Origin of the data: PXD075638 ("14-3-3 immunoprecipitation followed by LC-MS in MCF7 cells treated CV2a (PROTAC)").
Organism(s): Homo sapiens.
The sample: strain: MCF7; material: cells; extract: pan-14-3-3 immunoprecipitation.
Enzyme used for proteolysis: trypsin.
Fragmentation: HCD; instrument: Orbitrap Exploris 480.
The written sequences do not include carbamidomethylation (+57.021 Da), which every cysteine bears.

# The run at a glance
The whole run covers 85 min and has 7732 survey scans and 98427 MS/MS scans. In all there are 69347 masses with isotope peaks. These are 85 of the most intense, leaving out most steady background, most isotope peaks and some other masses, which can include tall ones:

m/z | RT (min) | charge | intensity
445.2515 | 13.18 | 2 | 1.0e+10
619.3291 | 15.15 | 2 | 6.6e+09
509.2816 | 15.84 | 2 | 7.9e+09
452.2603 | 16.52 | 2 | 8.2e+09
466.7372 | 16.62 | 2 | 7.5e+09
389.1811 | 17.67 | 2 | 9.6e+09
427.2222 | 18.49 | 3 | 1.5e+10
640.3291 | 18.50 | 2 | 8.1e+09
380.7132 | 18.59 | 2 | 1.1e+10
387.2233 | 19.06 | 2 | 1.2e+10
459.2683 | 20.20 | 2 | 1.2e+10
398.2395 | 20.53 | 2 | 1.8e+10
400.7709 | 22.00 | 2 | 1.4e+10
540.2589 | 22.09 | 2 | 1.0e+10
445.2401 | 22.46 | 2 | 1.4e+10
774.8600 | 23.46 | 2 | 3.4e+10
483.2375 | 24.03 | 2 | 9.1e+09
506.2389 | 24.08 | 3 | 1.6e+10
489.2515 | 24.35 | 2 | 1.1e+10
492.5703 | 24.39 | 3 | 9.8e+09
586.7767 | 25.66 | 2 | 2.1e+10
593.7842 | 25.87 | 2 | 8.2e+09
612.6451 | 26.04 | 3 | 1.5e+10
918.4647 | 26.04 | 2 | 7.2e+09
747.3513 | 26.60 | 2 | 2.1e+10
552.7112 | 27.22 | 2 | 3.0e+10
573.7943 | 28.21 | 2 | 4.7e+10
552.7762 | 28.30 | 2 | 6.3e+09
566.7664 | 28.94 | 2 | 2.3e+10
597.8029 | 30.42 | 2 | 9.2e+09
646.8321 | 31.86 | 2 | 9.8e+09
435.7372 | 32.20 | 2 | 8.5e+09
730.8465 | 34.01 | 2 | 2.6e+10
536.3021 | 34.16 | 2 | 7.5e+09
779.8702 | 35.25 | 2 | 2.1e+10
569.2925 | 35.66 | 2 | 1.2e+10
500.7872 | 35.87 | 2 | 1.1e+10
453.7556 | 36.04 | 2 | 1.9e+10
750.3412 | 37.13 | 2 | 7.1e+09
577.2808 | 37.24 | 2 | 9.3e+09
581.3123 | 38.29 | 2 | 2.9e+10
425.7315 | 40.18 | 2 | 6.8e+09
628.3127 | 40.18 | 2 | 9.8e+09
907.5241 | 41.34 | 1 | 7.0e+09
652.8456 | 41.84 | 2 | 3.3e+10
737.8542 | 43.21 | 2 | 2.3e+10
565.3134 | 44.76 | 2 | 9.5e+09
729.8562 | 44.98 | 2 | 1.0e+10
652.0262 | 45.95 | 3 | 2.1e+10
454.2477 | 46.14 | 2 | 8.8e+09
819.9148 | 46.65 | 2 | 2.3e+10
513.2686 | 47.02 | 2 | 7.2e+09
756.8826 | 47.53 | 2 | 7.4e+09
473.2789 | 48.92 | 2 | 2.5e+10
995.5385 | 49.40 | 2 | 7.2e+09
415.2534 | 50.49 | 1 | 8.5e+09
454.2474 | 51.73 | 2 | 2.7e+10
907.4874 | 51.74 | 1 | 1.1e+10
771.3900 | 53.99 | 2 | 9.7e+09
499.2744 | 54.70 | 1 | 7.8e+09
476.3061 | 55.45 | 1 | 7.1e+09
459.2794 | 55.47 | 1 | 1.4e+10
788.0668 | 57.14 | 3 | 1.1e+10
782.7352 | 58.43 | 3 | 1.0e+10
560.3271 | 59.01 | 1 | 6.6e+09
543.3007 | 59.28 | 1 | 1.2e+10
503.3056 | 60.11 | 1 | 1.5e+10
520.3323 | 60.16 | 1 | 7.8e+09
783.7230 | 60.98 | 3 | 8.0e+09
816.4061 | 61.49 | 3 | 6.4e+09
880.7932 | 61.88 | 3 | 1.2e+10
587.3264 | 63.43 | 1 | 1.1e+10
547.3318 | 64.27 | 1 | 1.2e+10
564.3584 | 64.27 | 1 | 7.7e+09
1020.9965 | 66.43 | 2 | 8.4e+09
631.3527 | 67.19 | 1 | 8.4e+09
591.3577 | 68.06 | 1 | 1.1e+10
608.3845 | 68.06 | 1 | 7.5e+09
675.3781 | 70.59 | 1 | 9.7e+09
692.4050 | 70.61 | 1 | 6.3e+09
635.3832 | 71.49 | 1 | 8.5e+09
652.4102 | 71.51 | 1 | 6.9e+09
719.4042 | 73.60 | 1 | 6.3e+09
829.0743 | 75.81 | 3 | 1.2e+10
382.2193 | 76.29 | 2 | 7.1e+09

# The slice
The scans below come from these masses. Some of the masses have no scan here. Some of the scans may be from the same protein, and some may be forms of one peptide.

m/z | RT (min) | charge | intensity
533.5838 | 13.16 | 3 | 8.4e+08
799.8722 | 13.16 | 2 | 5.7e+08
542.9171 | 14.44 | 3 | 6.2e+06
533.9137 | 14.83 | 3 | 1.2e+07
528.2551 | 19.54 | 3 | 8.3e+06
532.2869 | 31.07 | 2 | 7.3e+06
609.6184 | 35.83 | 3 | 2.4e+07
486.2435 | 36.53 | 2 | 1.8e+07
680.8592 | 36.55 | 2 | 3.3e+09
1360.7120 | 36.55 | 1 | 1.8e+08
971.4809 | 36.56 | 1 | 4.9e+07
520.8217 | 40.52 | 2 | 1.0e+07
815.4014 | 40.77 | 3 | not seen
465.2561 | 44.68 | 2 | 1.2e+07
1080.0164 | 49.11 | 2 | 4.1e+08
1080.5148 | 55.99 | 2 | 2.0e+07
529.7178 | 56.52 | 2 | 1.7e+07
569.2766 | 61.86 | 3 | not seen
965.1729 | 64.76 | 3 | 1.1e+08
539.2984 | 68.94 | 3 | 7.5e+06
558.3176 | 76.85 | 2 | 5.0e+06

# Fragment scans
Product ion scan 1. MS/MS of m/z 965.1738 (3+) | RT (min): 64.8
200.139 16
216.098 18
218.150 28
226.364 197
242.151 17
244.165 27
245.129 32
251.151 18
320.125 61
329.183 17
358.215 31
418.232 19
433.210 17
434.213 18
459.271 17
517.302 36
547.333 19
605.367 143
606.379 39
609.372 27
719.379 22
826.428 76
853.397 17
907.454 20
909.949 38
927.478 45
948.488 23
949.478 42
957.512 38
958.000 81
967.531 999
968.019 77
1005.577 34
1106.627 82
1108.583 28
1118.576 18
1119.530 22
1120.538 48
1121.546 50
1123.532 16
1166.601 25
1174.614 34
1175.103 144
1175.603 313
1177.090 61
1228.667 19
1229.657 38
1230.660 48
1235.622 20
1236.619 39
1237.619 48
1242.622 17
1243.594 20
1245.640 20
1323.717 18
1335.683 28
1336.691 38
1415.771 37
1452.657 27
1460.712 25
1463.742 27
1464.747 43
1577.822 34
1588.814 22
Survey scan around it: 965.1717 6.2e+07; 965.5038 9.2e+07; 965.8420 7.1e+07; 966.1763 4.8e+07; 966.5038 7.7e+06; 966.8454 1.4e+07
Candidates, best first: no reliable match

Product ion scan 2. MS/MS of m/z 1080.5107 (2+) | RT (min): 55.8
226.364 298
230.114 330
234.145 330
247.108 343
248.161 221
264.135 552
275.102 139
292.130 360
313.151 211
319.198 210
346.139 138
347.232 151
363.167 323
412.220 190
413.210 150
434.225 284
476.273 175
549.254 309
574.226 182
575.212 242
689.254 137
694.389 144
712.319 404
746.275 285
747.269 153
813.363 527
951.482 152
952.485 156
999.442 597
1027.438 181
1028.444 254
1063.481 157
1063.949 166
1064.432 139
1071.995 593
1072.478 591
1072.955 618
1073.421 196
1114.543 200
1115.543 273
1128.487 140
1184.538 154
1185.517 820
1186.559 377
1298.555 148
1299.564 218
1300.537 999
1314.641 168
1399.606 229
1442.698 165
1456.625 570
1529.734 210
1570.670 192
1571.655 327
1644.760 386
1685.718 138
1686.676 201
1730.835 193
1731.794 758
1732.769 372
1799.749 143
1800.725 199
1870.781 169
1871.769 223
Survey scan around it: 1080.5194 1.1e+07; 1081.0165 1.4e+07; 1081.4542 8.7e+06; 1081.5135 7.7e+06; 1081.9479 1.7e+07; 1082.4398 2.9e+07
Candidates, best first: {"QTTVSNSQQAYQ[Deamidated]EAFEISK": "favoured", "QTTVSNSQQ[Deamidated]AYQEAFEISK": "outside chance"}
Protein: 14-3-3 protein beta/alpha (YWHAB, P31946), if the peptide is right
Marked peaks (first sequence): y2+ = 234.15, y3+ = 347.23, y4+ = 476.27, y6+ = 694.39, y8+ = 952.49, y9+ = 1115.54, y10+ = 1186.56, y11+ = 1314.64, y12+ = 1442.70, y13+ = 1529.73, y15+ = 1730.84, b2+ = 230.11, y9-H2O++ = 549.25, y14-H2O++ = 813.36, b3-H2O+ = 313.15, b4-H2O+ = 412.22, b4-NH3+ = 413.21, b10-NH3+ = 1028.44, p-NH3++ = 1072.00

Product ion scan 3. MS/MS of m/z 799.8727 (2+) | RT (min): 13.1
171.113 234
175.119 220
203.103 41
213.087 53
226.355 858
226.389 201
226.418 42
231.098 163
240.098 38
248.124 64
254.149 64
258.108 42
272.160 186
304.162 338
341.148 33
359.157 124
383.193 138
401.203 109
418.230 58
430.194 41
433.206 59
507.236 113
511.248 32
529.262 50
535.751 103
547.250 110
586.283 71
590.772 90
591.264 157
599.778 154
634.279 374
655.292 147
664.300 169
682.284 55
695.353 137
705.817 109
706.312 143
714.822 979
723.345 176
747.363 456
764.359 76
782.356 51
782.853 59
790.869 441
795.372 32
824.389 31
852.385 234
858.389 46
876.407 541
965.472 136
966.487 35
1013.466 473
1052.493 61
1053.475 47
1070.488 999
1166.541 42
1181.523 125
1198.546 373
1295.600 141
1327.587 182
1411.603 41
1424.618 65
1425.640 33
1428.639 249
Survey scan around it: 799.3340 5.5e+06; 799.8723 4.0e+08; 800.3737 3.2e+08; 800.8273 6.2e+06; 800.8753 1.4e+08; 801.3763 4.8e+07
Candidates, best first: {"AVTEQGHELSNEER": "secure"}
Protein: 14-3-3 protein beta/alpha (YWHAB, P31946)
Marked peaks: y1+ = 175.12, y2+ = 304.16, y3+ = 433.21, y4+ = 547.25, y5+ = 634.28, y6+ = 747.36, y7+ = 876.41, y8+ = 1013.47, y8++ = 507.24, y9+ = 1070.49, y9++ = 535.75, y10+ = 1198.55, y10++ = 599.78, y11+ = 1327.59, y11++ = 664.30, y12+ = 1428.64, y12++ = 714.82, y13++ = 764.36, b2+ = 171.11, b3+ = 272.16, b4+ = 401.20, b5+ = 529.26, b6+ = 586.28, b7+ = 723.35, b8+ = 852.39, b9+ = 965.47, b10+ = 1052.49, b11+ = 1166.54, b13+ = 1424.62, y7-H2O+ = 858.39, y7-NH3++ = 430.19, y10-NH3+ = 1181.52, y10-H2O++ = 590.77, y10-NH3++ = 591.26, y11-H2O++ = 655.29, y12-NH3+ = 1411.60, y12-H2O++ = 705.82, b3-H2O+ = 254.15, b4-H2O+ = 383.19, b5-H2O+ = 511.25, b7-NH3+ = 706.31, a8+ = 824.39, p-H2O++ = 790.87, internal TE-CO = 203.10, internal TE-H2O = 213.09, internal TE = 231.10, internal EQ-H2O = 240.10, internal EQ = 258.11, internal TEQ-H2O = 341.15, internal TEQ = 359.16

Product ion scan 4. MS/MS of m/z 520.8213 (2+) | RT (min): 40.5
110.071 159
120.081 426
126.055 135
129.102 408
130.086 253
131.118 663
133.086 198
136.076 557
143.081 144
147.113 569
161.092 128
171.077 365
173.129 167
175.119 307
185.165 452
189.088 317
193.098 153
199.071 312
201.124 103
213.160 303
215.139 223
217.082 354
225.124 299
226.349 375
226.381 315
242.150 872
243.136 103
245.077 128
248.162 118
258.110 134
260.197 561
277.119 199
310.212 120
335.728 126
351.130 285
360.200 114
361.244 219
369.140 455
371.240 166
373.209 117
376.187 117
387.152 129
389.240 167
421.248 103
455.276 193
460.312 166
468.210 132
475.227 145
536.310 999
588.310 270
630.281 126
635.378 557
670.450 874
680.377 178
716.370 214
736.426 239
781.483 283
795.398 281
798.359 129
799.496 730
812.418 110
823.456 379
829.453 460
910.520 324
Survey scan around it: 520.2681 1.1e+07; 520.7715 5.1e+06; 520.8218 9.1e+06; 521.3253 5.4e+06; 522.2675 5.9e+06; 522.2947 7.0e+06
Candidates, best first: {"LQEPIVLTK": "secure"}
Protein: Rho GTPase-activating protein 12 (ARHGAP12, Q8IWW6)
Marked peaks: y1+ = 147.11, y2+ = 248.16, y3+ = 361.24, y4+ = 460.31, y6+ = 670.45, y6++ = 335.73, y7+ = 799.50, b2+ = 242.15, y1-H2O+ = 129.10, y1-NH3+ = 130.09, y7-H2O+ = 781.48, y8-NH3+ = 910.52, y8-H2O++ = 455.28, b2-NH3+ = 225.12, internal PIV = 310.21

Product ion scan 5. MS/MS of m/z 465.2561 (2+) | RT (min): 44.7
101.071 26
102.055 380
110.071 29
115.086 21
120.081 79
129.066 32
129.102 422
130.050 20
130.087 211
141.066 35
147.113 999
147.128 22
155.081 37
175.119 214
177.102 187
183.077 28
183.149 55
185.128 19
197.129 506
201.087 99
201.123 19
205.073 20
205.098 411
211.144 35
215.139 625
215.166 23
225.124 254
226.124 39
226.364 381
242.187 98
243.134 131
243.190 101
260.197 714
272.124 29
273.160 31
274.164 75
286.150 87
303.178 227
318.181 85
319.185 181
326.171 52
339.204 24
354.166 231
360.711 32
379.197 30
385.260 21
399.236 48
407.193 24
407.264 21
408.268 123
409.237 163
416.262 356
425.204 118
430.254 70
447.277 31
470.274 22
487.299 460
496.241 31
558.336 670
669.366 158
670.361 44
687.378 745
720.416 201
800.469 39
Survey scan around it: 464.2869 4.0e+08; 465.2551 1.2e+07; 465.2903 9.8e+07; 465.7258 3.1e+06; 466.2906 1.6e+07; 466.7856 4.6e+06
Candidates, best first: {"EIEALQAR": "favoured", "EIEALAQR": "outside chance"}
Protein: Disrupted in schizophrenia 1 protein (DISC1, Q9NRI5), if the peptide is right
Marked peaks (first sequence): y1+ = 175.12, y4+ = 487.30, y5+ = 558.34, y6+ = 687.38, y7+ = 800.47, b2+ = 243.13, y4-NH3+ = 470.27, y6-H2O+ = 669.37, b2-H2O+ = 225.12, b3-H2O+ = 354.17, b4-H2O+ = 425.20, a1+ = 102.06, a2+ = 215.14, Imm-Q = 101.07

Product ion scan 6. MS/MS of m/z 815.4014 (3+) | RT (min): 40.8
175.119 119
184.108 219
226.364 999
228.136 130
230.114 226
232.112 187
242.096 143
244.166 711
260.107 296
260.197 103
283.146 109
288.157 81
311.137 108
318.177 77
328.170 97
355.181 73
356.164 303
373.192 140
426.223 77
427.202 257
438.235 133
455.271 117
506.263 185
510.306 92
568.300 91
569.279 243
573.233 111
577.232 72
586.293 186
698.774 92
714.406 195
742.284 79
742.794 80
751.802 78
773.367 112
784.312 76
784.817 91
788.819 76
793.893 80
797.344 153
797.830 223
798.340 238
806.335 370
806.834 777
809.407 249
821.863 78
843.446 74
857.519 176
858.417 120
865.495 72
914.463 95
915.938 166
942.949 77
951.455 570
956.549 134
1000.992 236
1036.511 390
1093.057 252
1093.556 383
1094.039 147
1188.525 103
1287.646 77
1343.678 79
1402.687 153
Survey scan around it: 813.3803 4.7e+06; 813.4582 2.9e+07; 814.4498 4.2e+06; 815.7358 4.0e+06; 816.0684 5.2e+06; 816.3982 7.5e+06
Candidates, best first: {"QMIAVADENQNHHLEPEEVLK": "secure"}
Protein: 45 kDa calcium-binding protein (SDF4, Q9BRK5)
Marked peaks: y2+ = 260.20, y6+ = 714.41, y7+ = 843.45, y13++ = 793.89, y15++ = 915.94, y16++ = 951.46, y17++ = 1000.99, y18++ = 1036.51, y19++ = 1093.06, b2+ = 260.11, b3+ = 373.19, b8+ = 858.42, y16-NH3++ = 942.95, b2-H2O+ = 242.10, b3-H2O+ = 355.18, b3-NH3+ = 356.16, b4-H2O+ = 426.22, b4-NH3+ = 427.20, a2+ = 232.11, p-H2O+++ = 809.41, internal PEEVL = 568.30, y19++ isotope = 1093.56

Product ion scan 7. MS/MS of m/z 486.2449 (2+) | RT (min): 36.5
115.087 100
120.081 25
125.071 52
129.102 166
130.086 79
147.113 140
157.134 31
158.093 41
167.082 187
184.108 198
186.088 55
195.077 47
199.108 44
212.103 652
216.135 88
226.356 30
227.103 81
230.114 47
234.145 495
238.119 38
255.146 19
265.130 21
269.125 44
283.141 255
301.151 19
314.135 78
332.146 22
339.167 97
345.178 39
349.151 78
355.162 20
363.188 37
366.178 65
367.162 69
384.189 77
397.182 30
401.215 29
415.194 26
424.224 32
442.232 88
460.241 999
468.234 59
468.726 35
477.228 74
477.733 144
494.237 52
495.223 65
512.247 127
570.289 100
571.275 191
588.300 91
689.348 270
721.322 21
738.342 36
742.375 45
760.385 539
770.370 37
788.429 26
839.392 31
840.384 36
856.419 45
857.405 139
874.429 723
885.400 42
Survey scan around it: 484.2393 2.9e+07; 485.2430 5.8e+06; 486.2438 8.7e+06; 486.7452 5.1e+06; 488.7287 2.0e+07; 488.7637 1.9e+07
Candidates, best first: {"PNATQPESK": "secure"}
Protein: 14-3-3 protein beta/alpha (YWHAB, P31946)
Marked peaks: y1+ = 147.11, y2+ = 234.15, y3+ = 363.19, y4+ = 460.24, y5+ = 588.30, y6+ = 689.35, y6++ = 345.18, y7+ = 760.39, y8+ = 874.43, b2+ = 212.10, b3+ = 283.14, b4+ = 384.19, b5+ = 512.25, b7+ = 738.34, y1-H2O+ = 129.10, y1-NH3+ = 130.09, y2-H2O+ = 216.14, y4-H2O+ = 442.23, y5-H2O+ = 570.29, y5-NH3+ = 571.28, y7-H2O+ = 742.38, y8-H2O+ = 856.42, y8-NH3+ = 857.41, b2-NH3+ = 195.08, b3-H2O+ = 265.13, b4-H2O+ = 366.18, b4-NH3+ = 367.16, b5-H2O+ = 494.24, b5-NH3+ = 495.22, b7-NH3+ = 721.32, a2+ = 184.11, a3+ = 255.15, p-NH3++ = 477.73, internal NA-CO = 158.09, internal NA = 186.09, internal PE-CO = 199.11, internal PE = 227.10, internal TQ = 230.11, internal ATQ = 301.15, internal PES = 314.14, internal QPE = 355.16, internal NATQ = 415.19

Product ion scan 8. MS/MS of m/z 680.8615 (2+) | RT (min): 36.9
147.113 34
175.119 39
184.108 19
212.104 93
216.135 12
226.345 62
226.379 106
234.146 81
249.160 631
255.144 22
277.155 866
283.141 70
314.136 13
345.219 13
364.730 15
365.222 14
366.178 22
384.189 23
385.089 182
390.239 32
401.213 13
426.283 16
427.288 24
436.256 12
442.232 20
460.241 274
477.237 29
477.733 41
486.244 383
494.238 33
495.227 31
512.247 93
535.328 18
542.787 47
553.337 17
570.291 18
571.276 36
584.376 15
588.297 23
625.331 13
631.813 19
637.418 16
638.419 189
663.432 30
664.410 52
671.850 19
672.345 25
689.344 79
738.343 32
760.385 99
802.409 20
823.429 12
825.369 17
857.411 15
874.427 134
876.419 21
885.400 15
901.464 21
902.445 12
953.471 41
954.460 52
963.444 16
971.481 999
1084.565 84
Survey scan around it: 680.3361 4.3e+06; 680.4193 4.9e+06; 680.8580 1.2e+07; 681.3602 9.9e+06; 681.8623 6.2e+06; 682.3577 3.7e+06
Against scan 7, the neutral mass is about 389.23 Da heavier. The two peak together, so the shorter may have broken off the longer in the ion source. Shared peaks include that scan's y1+, y2+, y4+, y5+, y6+, y7+ and y8+.
Candidates, best first: {"YLIPNATQPESK": "secure"}
Protein: 14-3-3 protein beta/alpha (YWHAB, P31946)
Marked peaks: y1+ = 147.11, y2+ = 234.15, y4+ = 460.24, y5+ = 588.30, y6+ = 689.34, y7+ = 760.39, y8+ = 874.43, y9+ = 971.48, y9++ = 486.24, y10+ = 1084.57, y10++ = 542.79, b2+ = 277.16, b3+ = 390.24, y2-H2O+ = 216.14, y4-H2O+ = 442.23, y5-H2O+ = 570.29, y5-NH3+ = 571.28, y9-H2O+ = 953.47, y9-NH3+ = 954.46, y9-H2O++ = 477.24, y9-NH3++ = 477.73, a2+ = 249.16, p-H2O++ = 671.85, p-NH3++ = 672.35, internal PN-CO = 184.11, internal PN = 212.10, internal PNA = 283.14, internal PES = 314.14, internal PNAT = 384.19, internal PNATQ = 512.25

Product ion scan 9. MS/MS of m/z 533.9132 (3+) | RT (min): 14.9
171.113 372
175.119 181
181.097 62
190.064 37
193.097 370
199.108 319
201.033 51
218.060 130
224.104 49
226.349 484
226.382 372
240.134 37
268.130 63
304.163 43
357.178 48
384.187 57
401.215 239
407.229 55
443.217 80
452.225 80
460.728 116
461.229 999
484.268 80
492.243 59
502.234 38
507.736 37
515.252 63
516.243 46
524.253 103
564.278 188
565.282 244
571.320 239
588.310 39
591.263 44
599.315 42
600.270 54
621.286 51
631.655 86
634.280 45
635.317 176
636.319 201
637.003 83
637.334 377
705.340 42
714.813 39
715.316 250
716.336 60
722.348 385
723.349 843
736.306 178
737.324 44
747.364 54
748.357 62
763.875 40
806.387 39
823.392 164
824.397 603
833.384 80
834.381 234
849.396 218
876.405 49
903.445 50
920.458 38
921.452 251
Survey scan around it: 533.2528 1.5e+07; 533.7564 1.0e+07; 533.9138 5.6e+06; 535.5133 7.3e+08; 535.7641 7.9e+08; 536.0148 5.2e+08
Relative to scan 3, the neutral mass is about 0.99 Da heavier. Shared peaks include scan 3's b2+, y1+, y2+, y5+, y6+ and y7+. Moved by the same mass, divided by the ion's charge: that scan's y10++ to 600.27, y12++ to 715.32.
Candidates, best first: {"AVTEQ[Deamidated]GHELSNEER": "favoured"}
Protein: 14-3-3 protein beta/alpha (YWHAB, P31946), if the peptide is right
Marked peaks: y1+ = 175.12, y2+ = 304.16, y5+ = 634.28, y6+ = 747.36, y7+ = 876.41, y10++ = 600.27, y12++ = 715.32, b2+ = 171.11, y10-H2O++ = 591.26

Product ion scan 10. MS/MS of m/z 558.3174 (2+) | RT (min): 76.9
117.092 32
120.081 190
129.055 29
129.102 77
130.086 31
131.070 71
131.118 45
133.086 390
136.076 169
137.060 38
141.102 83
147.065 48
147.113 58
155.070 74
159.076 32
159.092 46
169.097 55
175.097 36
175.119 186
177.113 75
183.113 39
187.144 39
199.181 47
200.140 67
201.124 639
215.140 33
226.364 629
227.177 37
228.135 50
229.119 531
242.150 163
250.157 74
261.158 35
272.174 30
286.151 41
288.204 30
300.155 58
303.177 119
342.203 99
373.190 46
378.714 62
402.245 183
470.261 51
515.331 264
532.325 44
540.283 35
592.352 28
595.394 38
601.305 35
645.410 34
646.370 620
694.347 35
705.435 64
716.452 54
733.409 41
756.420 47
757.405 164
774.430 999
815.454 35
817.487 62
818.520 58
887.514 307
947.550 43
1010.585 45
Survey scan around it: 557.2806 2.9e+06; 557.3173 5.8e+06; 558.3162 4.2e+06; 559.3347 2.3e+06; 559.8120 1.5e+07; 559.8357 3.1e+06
Candidates, best first: {"DLIQMLVQR": "secure"}
Protein: DNA topoisomerase 2-beta (TOP2B, Q02880)
Marked peaks: y1+ = 175.12, y2+ = 303.18, y3+ = 402.25, y4+ = 515.33, y5+ = 646.37, y6+ = 774.43, y7+ = 887.51, b2+ = 229.12, b3+ = 342.20, b4+ = 470.26, b5+ = 601.31, y2-NH3+ = 286.15, y6-NH3+ = 757.41, a2+ = 201.12, internal LI-CO = 199.18, internal VQ-CO = 200.14, internal LI = 227.18, internal VQ = 228.14, internal IQ = 242.15, internal IQM = 373.19

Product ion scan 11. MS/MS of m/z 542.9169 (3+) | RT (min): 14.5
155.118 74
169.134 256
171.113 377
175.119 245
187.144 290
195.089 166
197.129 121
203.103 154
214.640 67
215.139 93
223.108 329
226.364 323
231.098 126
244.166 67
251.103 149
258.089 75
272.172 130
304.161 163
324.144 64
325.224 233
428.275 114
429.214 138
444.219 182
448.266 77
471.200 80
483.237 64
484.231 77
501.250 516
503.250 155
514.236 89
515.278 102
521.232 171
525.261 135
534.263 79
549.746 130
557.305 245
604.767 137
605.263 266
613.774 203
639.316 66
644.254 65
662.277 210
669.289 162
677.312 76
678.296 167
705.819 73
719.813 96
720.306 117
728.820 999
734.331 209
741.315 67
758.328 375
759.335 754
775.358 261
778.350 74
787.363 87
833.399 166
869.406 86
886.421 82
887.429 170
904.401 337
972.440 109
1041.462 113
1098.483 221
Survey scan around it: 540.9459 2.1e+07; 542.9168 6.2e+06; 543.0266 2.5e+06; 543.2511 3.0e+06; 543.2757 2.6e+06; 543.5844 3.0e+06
Against scan 3, the neutral mass is about 28.00 Da heavier. The peaks in common include that scan's b2+, y1+ and y2+. Moved by the same mass, divided by the ion's charge: scan 3's y5+ to 662.28, y6+ to 775.36, y7+ to 904.40, y8+ to 1041.46, y8++ to 521.23.
Candidates, best first: {"AVTEQGHELS[Formyl]NEER": "probable"}
Protein: 14-3-3 protein beta/alpha (YWHAB, P31946)
Marked peaks: y1+ = 175.12, y2+ = 304.16, y5+ = 662.28, y6+ = 775.36, y7+ = 904.40, y8+ = 1041.46, y8++ = 521.23, y9+ = 1098.48, y9++ = 549.75, y10++ = 613.77, y11++ = 678.30, y12++ = 728.82, y13++ = 778.35, b2+ = 171.11, b9++ = 483.24, y6-NH3+ = 758.33, y10-H2O++ = 604.77, y10-NH3++ = 605.26, y11-H2O++ = 669.29, y12-H2O++ = 719.81, y12-NH3++ = 720.31, a3+ = 244.17, internal GH = 195.09, internal TE-CO = 203.10, internal TE = 231.10

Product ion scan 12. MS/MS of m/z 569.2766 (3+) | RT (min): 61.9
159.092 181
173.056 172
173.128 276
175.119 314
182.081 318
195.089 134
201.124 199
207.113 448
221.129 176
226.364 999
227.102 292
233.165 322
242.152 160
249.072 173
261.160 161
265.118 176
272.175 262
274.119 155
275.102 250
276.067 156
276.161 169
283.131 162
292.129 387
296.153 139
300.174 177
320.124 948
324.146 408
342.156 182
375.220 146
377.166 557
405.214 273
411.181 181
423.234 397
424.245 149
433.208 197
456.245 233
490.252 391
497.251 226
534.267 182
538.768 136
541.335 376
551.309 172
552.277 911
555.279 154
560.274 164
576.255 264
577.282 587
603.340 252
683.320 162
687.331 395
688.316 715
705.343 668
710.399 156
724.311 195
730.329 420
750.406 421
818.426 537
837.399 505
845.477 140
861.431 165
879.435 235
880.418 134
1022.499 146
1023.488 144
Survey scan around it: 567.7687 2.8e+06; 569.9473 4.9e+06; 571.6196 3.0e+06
Candidates, best first: {"SFGHFPGPEFLDVEK": "secure"}
Protein: Rho GTPase-activating protein 12 (ARHGAP12, Q8IWW6)
Marked peaks: y2+ = 276.16, y3+ = 375.22, y4+ = 490.25, y5+ = 603.34, y6+ = 750.41, y7+ = 879.44, b3+ = 292.13, b5+ = 576.26, b7+ = 730.33, y7-H2O+ = 861.43, b3-H2O+ = 274.12, b4-H2O+ = 411.18, a2+ = 207.11

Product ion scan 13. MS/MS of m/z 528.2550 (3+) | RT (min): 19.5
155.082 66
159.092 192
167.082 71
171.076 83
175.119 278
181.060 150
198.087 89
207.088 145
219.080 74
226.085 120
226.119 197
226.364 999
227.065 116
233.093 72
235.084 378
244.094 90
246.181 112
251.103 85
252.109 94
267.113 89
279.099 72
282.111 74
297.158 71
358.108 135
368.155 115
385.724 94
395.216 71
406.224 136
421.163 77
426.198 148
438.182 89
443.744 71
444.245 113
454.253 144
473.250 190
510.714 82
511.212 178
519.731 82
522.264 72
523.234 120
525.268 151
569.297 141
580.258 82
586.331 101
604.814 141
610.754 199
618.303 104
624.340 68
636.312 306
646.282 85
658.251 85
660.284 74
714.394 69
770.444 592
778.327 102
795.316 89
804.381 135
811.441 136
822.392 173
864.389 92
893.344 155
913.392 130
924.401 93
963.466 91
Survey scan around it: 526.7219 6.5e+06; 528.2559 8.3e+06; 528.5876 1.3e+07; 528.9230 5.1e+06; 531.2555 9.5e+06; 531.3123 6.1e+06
Candidates, best first: {"QDMATEHPQAEVVK": "probable"}
Protein: NK-tumor recognition protein (NKTR, P30414)
Marked peaks: y2+ = 246.18, y7+ = 770.44, y7++ = 385.72, y8++ = 454.25, y10++ = 569.30, y11++ = 604.81, b2+ = 244.09, b2-H2O+ = 226.09, b2-NH3+ = 227.07, b3-NH3+ = 358.11, b6-H2O+ = 658.25, b7-H2O+ = 795.32, b8-NH3+ = 893.34, b9-H2O++ = 510.71, b9-NH3++ = 511.21, b11-H2O++ = 610.75, b12-H2O++ = 660.28, internal PQA = 297.16, internal TEH = 368.16, internal PQAE = 426.20, internal PQAEV = 525.27

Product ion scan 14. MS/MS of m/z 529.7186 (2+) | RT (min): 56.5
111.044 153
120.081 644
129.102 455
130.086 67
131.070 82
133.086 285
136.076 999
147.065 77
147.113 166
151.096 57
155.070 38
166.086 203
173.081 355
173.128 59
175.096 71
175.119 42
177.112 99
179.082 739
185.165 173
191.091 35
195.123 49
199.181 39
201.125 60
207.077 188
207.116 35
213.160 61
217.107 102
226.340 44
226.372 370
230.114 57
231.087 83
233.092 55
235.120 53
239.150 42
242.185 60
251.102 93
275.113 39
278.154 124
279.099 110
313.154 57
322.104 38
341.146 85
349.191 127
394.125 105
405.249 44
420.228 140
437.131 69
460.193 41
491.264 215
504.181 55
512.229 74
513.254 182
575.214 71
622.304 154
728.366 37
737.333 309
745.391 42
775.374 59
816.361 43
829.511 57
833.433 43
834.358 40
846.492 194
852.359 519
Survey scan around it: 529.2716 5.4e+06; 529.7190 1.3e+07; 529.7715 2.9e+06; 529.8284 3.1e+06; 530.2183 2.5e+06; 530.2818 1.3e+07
Candidates, best first: {"[Carbamyl]-YDDMAAAMK": "probable"}
Protein: 14-3-3 protein beta/alpha (YWHAB, P31946) (or a close relative)
Marked peaks: y1+ = 147.11, y2+ = 278.15, y3+ = 349.19, y4+ = 420.23, y5+ = 491.26, y6+ = 622.30, y7+ = 737.33, y8+ = 852.36, b1+ = 207.08, b2+ = 322.10, b3+ = 437.13, y1-H2O+ = 129.10, y1-NH3+ = 130.09, a1+ = 179.08, Imm-Y = 136.08

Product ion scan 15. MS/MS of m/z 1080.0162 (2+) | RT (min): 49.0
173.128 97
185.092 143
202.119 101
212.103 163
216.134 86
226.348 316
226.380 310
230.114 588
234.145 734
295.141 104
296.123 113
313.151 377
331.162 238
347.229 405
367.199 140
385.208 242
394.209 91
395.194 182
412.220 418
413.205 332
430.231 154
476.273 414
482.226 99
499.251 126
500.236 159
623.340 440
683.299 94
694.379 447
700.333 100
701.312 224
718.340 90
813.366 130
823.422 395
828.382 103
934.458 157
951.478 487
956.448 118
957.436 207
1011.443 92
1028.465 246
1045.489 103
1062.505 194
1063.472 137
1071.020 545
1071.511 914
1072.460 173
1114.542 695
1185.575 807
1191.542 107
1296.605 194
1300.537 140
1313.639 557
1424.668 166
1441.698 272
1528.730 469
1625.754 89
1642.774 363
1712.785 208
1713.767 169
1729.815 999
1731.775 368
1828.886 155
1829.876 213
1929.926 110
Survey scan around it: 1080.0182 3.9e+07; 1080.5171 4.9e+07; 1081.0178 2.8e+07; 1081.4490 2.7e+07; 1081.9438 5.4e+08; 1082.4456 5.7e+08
Candidates, best first: {"QTTVSNSQQAYQEAFEISK": "secure"}
Protein: 14-3-3 protein beta/alpha (YWHAB, P31946)
Marked peaks: y2+ = 234.15, y3+ = 347.23, y4+ = 476.27, y5+ = 623.34, y6+ = 694.38, y7+ = 823.42, y8+ = 951.48, y9+ = 1114.54, y10+ = 1185.58, y11+ = 1313.64, y12+ = 1441.70, y13+ = 1528.73, y14+ = 1642.77, y15+ = 1729.82, y16+ = 1828.89, y17+ = 1929.93, b2+ = 230.11, b3+ = 331.16, b4+ = 430.23, b7+ = 718.34, b10+ = 1045.49, y2-H2O+ = 216.13, y8-NH3+ = 934.46, y11-NH3+ = 1296.61, y12-NH3+ = 1424.67, y14-NH3+ = 1625.75, y15-NH3+ = 1712.79, b2-H2O+ = 212.10, b3-H2O+ = 313.15, b4-H2O+ = 412.22, b4-NH3+ = 413.21, b5-H2O+ = 499.25, b5-NH3+ = 500.24, b7-H2O+ = 700.33, b7-NH3+ = 701.31, b8-H2O+ = 828.38, b9-H2O+ = 956.45, b9-NH3+ = 957.44, b10-NH3+ = 1028.47, a2+ = 202.12, p-H2O++ = 1071.02, p-NH3++ = 1071.51, y16+ isotope = 1829.88

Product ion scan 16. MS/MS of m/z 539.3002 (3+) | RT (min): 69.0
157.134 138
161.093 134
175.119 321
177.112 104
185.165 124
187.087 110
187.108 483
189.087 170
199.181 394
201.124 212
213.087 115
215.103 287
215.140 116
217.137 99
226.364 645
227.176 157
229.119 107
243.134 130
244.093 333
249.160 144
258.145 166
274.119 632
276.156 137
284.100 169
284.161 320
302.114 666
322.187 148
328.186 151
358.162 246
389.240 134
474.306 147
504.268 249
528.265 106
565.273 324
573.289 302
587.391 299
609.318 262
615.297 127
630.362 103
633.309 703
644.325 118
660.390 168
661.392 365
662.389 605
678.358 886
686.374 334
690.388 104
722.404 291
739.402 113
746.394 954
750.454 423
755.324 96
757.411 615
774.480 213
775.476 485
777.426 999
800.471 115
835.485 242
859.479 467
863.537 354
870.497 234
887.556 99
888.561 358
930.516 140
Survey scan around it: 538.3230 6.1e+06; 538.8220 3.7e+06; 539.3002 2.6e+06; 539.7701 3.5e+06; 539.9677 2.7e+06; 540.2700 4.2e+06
Candidates, best first: {"TKLDDLALLEDLEK": "secure"}
Protein: Serine/threonine-protein kinase PRP4 homolog (PRP4K, Q13523)
Marked peaks: y2+ = 276.16, y3+ = 389.24, y4+ = 504.27, y5+ = 633.31, y6+ = 746.39, y7+ = 859.48, y8+ = 930.52, b5+ = 573.29, b6+ = 686.37, b7+ = 757.41, b8+ = 870.50, y2-H2O+ = 258.15, y5-H2O+ = 615.30, b7-H2O+ = 739.40, internal LED = 358.16

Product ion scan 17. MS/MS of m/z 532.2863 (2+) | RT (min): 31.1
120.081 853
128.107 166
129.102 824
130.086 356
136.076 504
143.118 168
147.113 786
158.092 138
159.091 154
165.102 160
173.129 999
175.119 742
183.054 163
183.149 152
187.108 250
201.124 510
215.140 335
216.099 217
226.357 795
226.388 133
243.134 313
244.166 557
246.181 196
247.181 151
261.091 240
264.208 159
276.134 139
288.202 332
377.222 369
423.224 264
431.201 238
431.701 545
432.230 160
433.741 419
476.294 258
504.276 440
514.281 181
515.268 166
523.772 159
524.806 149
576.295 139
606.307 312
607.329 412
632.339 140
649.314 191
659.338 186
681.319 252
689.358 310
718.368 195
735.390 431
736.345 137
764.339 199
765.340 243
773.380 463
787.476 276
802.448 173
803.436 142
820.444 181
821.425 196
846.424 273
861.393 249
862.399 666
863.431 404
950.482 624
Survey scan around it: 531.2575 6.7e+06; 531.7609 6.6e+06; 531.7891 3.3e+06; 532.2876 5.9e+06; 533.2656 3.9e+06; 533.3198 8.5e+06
Candidates, best first: {"LSQQMVMVK": "secure"}
Protein: Non-receptor tyrosine-protein kinase TYK2 (TYK2, P29597)
Marked peaks: y1+ = 147.11, y2+ = 246.18, y3+ = 377.22, y4+ = 476.29, y5+ = 607.33, y6+ = 735.39, y7++ = 432.23, y8+ = 950.48, b2+ = 201.12, y1-H2O+ = 129.10, y1-NH3+ = 130.09, y6-NH3+ = 718.37, y7-NH3+ = 846.42, a2+ = 173.13, p-NH3++ = 523.77

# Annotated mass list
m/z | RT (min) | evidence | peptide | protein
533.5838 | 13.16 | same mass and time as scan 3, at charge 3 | AVTEQGHELSNEER | YWHAB
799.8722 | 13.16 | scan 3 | AVTEQGHELSNEER | YWHAB
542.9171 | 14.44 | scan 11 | AVTEQGHELS[Formyl]NEER | YWHAB
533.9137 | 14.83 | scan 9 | AVTEQ[Deamidated]GHELSNEER (uncertain) | YWHAB, if the peptide is right
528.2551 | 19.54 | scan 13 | QDMATEHPQAEVVK | NKTR
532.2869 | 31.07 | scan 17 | LSQQMVMVK | TYK2
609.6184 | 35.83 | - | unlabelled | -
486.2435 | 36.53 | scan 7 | PNATQPESK | YWHAB
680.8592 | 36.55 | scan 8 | YLIPNATQPESK | YWHAB
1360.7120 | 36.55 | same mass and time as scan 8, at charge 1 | YLIPNATQPESK | YWHAB
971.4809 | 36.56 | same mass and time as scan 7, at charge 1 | PNATQPESK | YWHAB
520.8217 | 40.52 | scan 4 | LQEPIVLTK | ARHGAP12
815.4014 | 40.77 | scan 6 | QMIAVADENQNHHLEPEEVLK | SDF4
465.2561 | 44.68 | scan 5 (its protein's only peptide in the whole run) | EIEALQAR (uncertain) | DISC1, if the peptide is right (rests on one peptide)
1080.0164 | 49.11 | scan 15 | QTTVSNSQQAYQEAFEISK | YWHAB
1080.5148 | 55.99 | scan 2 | QTTVSNSQQAYQ[Deamidated]EAFEISK (uncertain) | YWHAB, if the peptide is right
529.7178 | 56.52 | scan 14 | [Carbamyl]-YDDMAAAMK | YWHAB (or a close relative)
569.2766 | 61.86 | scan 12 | SFGHFPGPEFLDVEK | ARHGAP12
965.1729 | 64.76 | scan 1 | unlabelled | -
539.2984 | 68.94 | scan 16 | TKLDDLALLEDLEK | PRP4K
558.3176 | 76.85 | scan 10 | DLIQMLVQR | TOP2B

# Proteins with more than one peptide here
- Scans 3, 7, 8, 11, 14 and 15: 5 peptides of 14-3-3 protein beta/alpha (YWHAB, P31946). These scans cover residues 21-43, 106-117 and 141-159 of its 246 residues. 1 of the peptides could also come from a close relative. Scans 2 and 9 may belong here too.
- Scans 4 and 12: 2 peptides of Rho GTPase-activating protein 12 (ARHGAP12, Q8IWW6). These scans cover residues 176-190 and 411-419 of its 846 residues.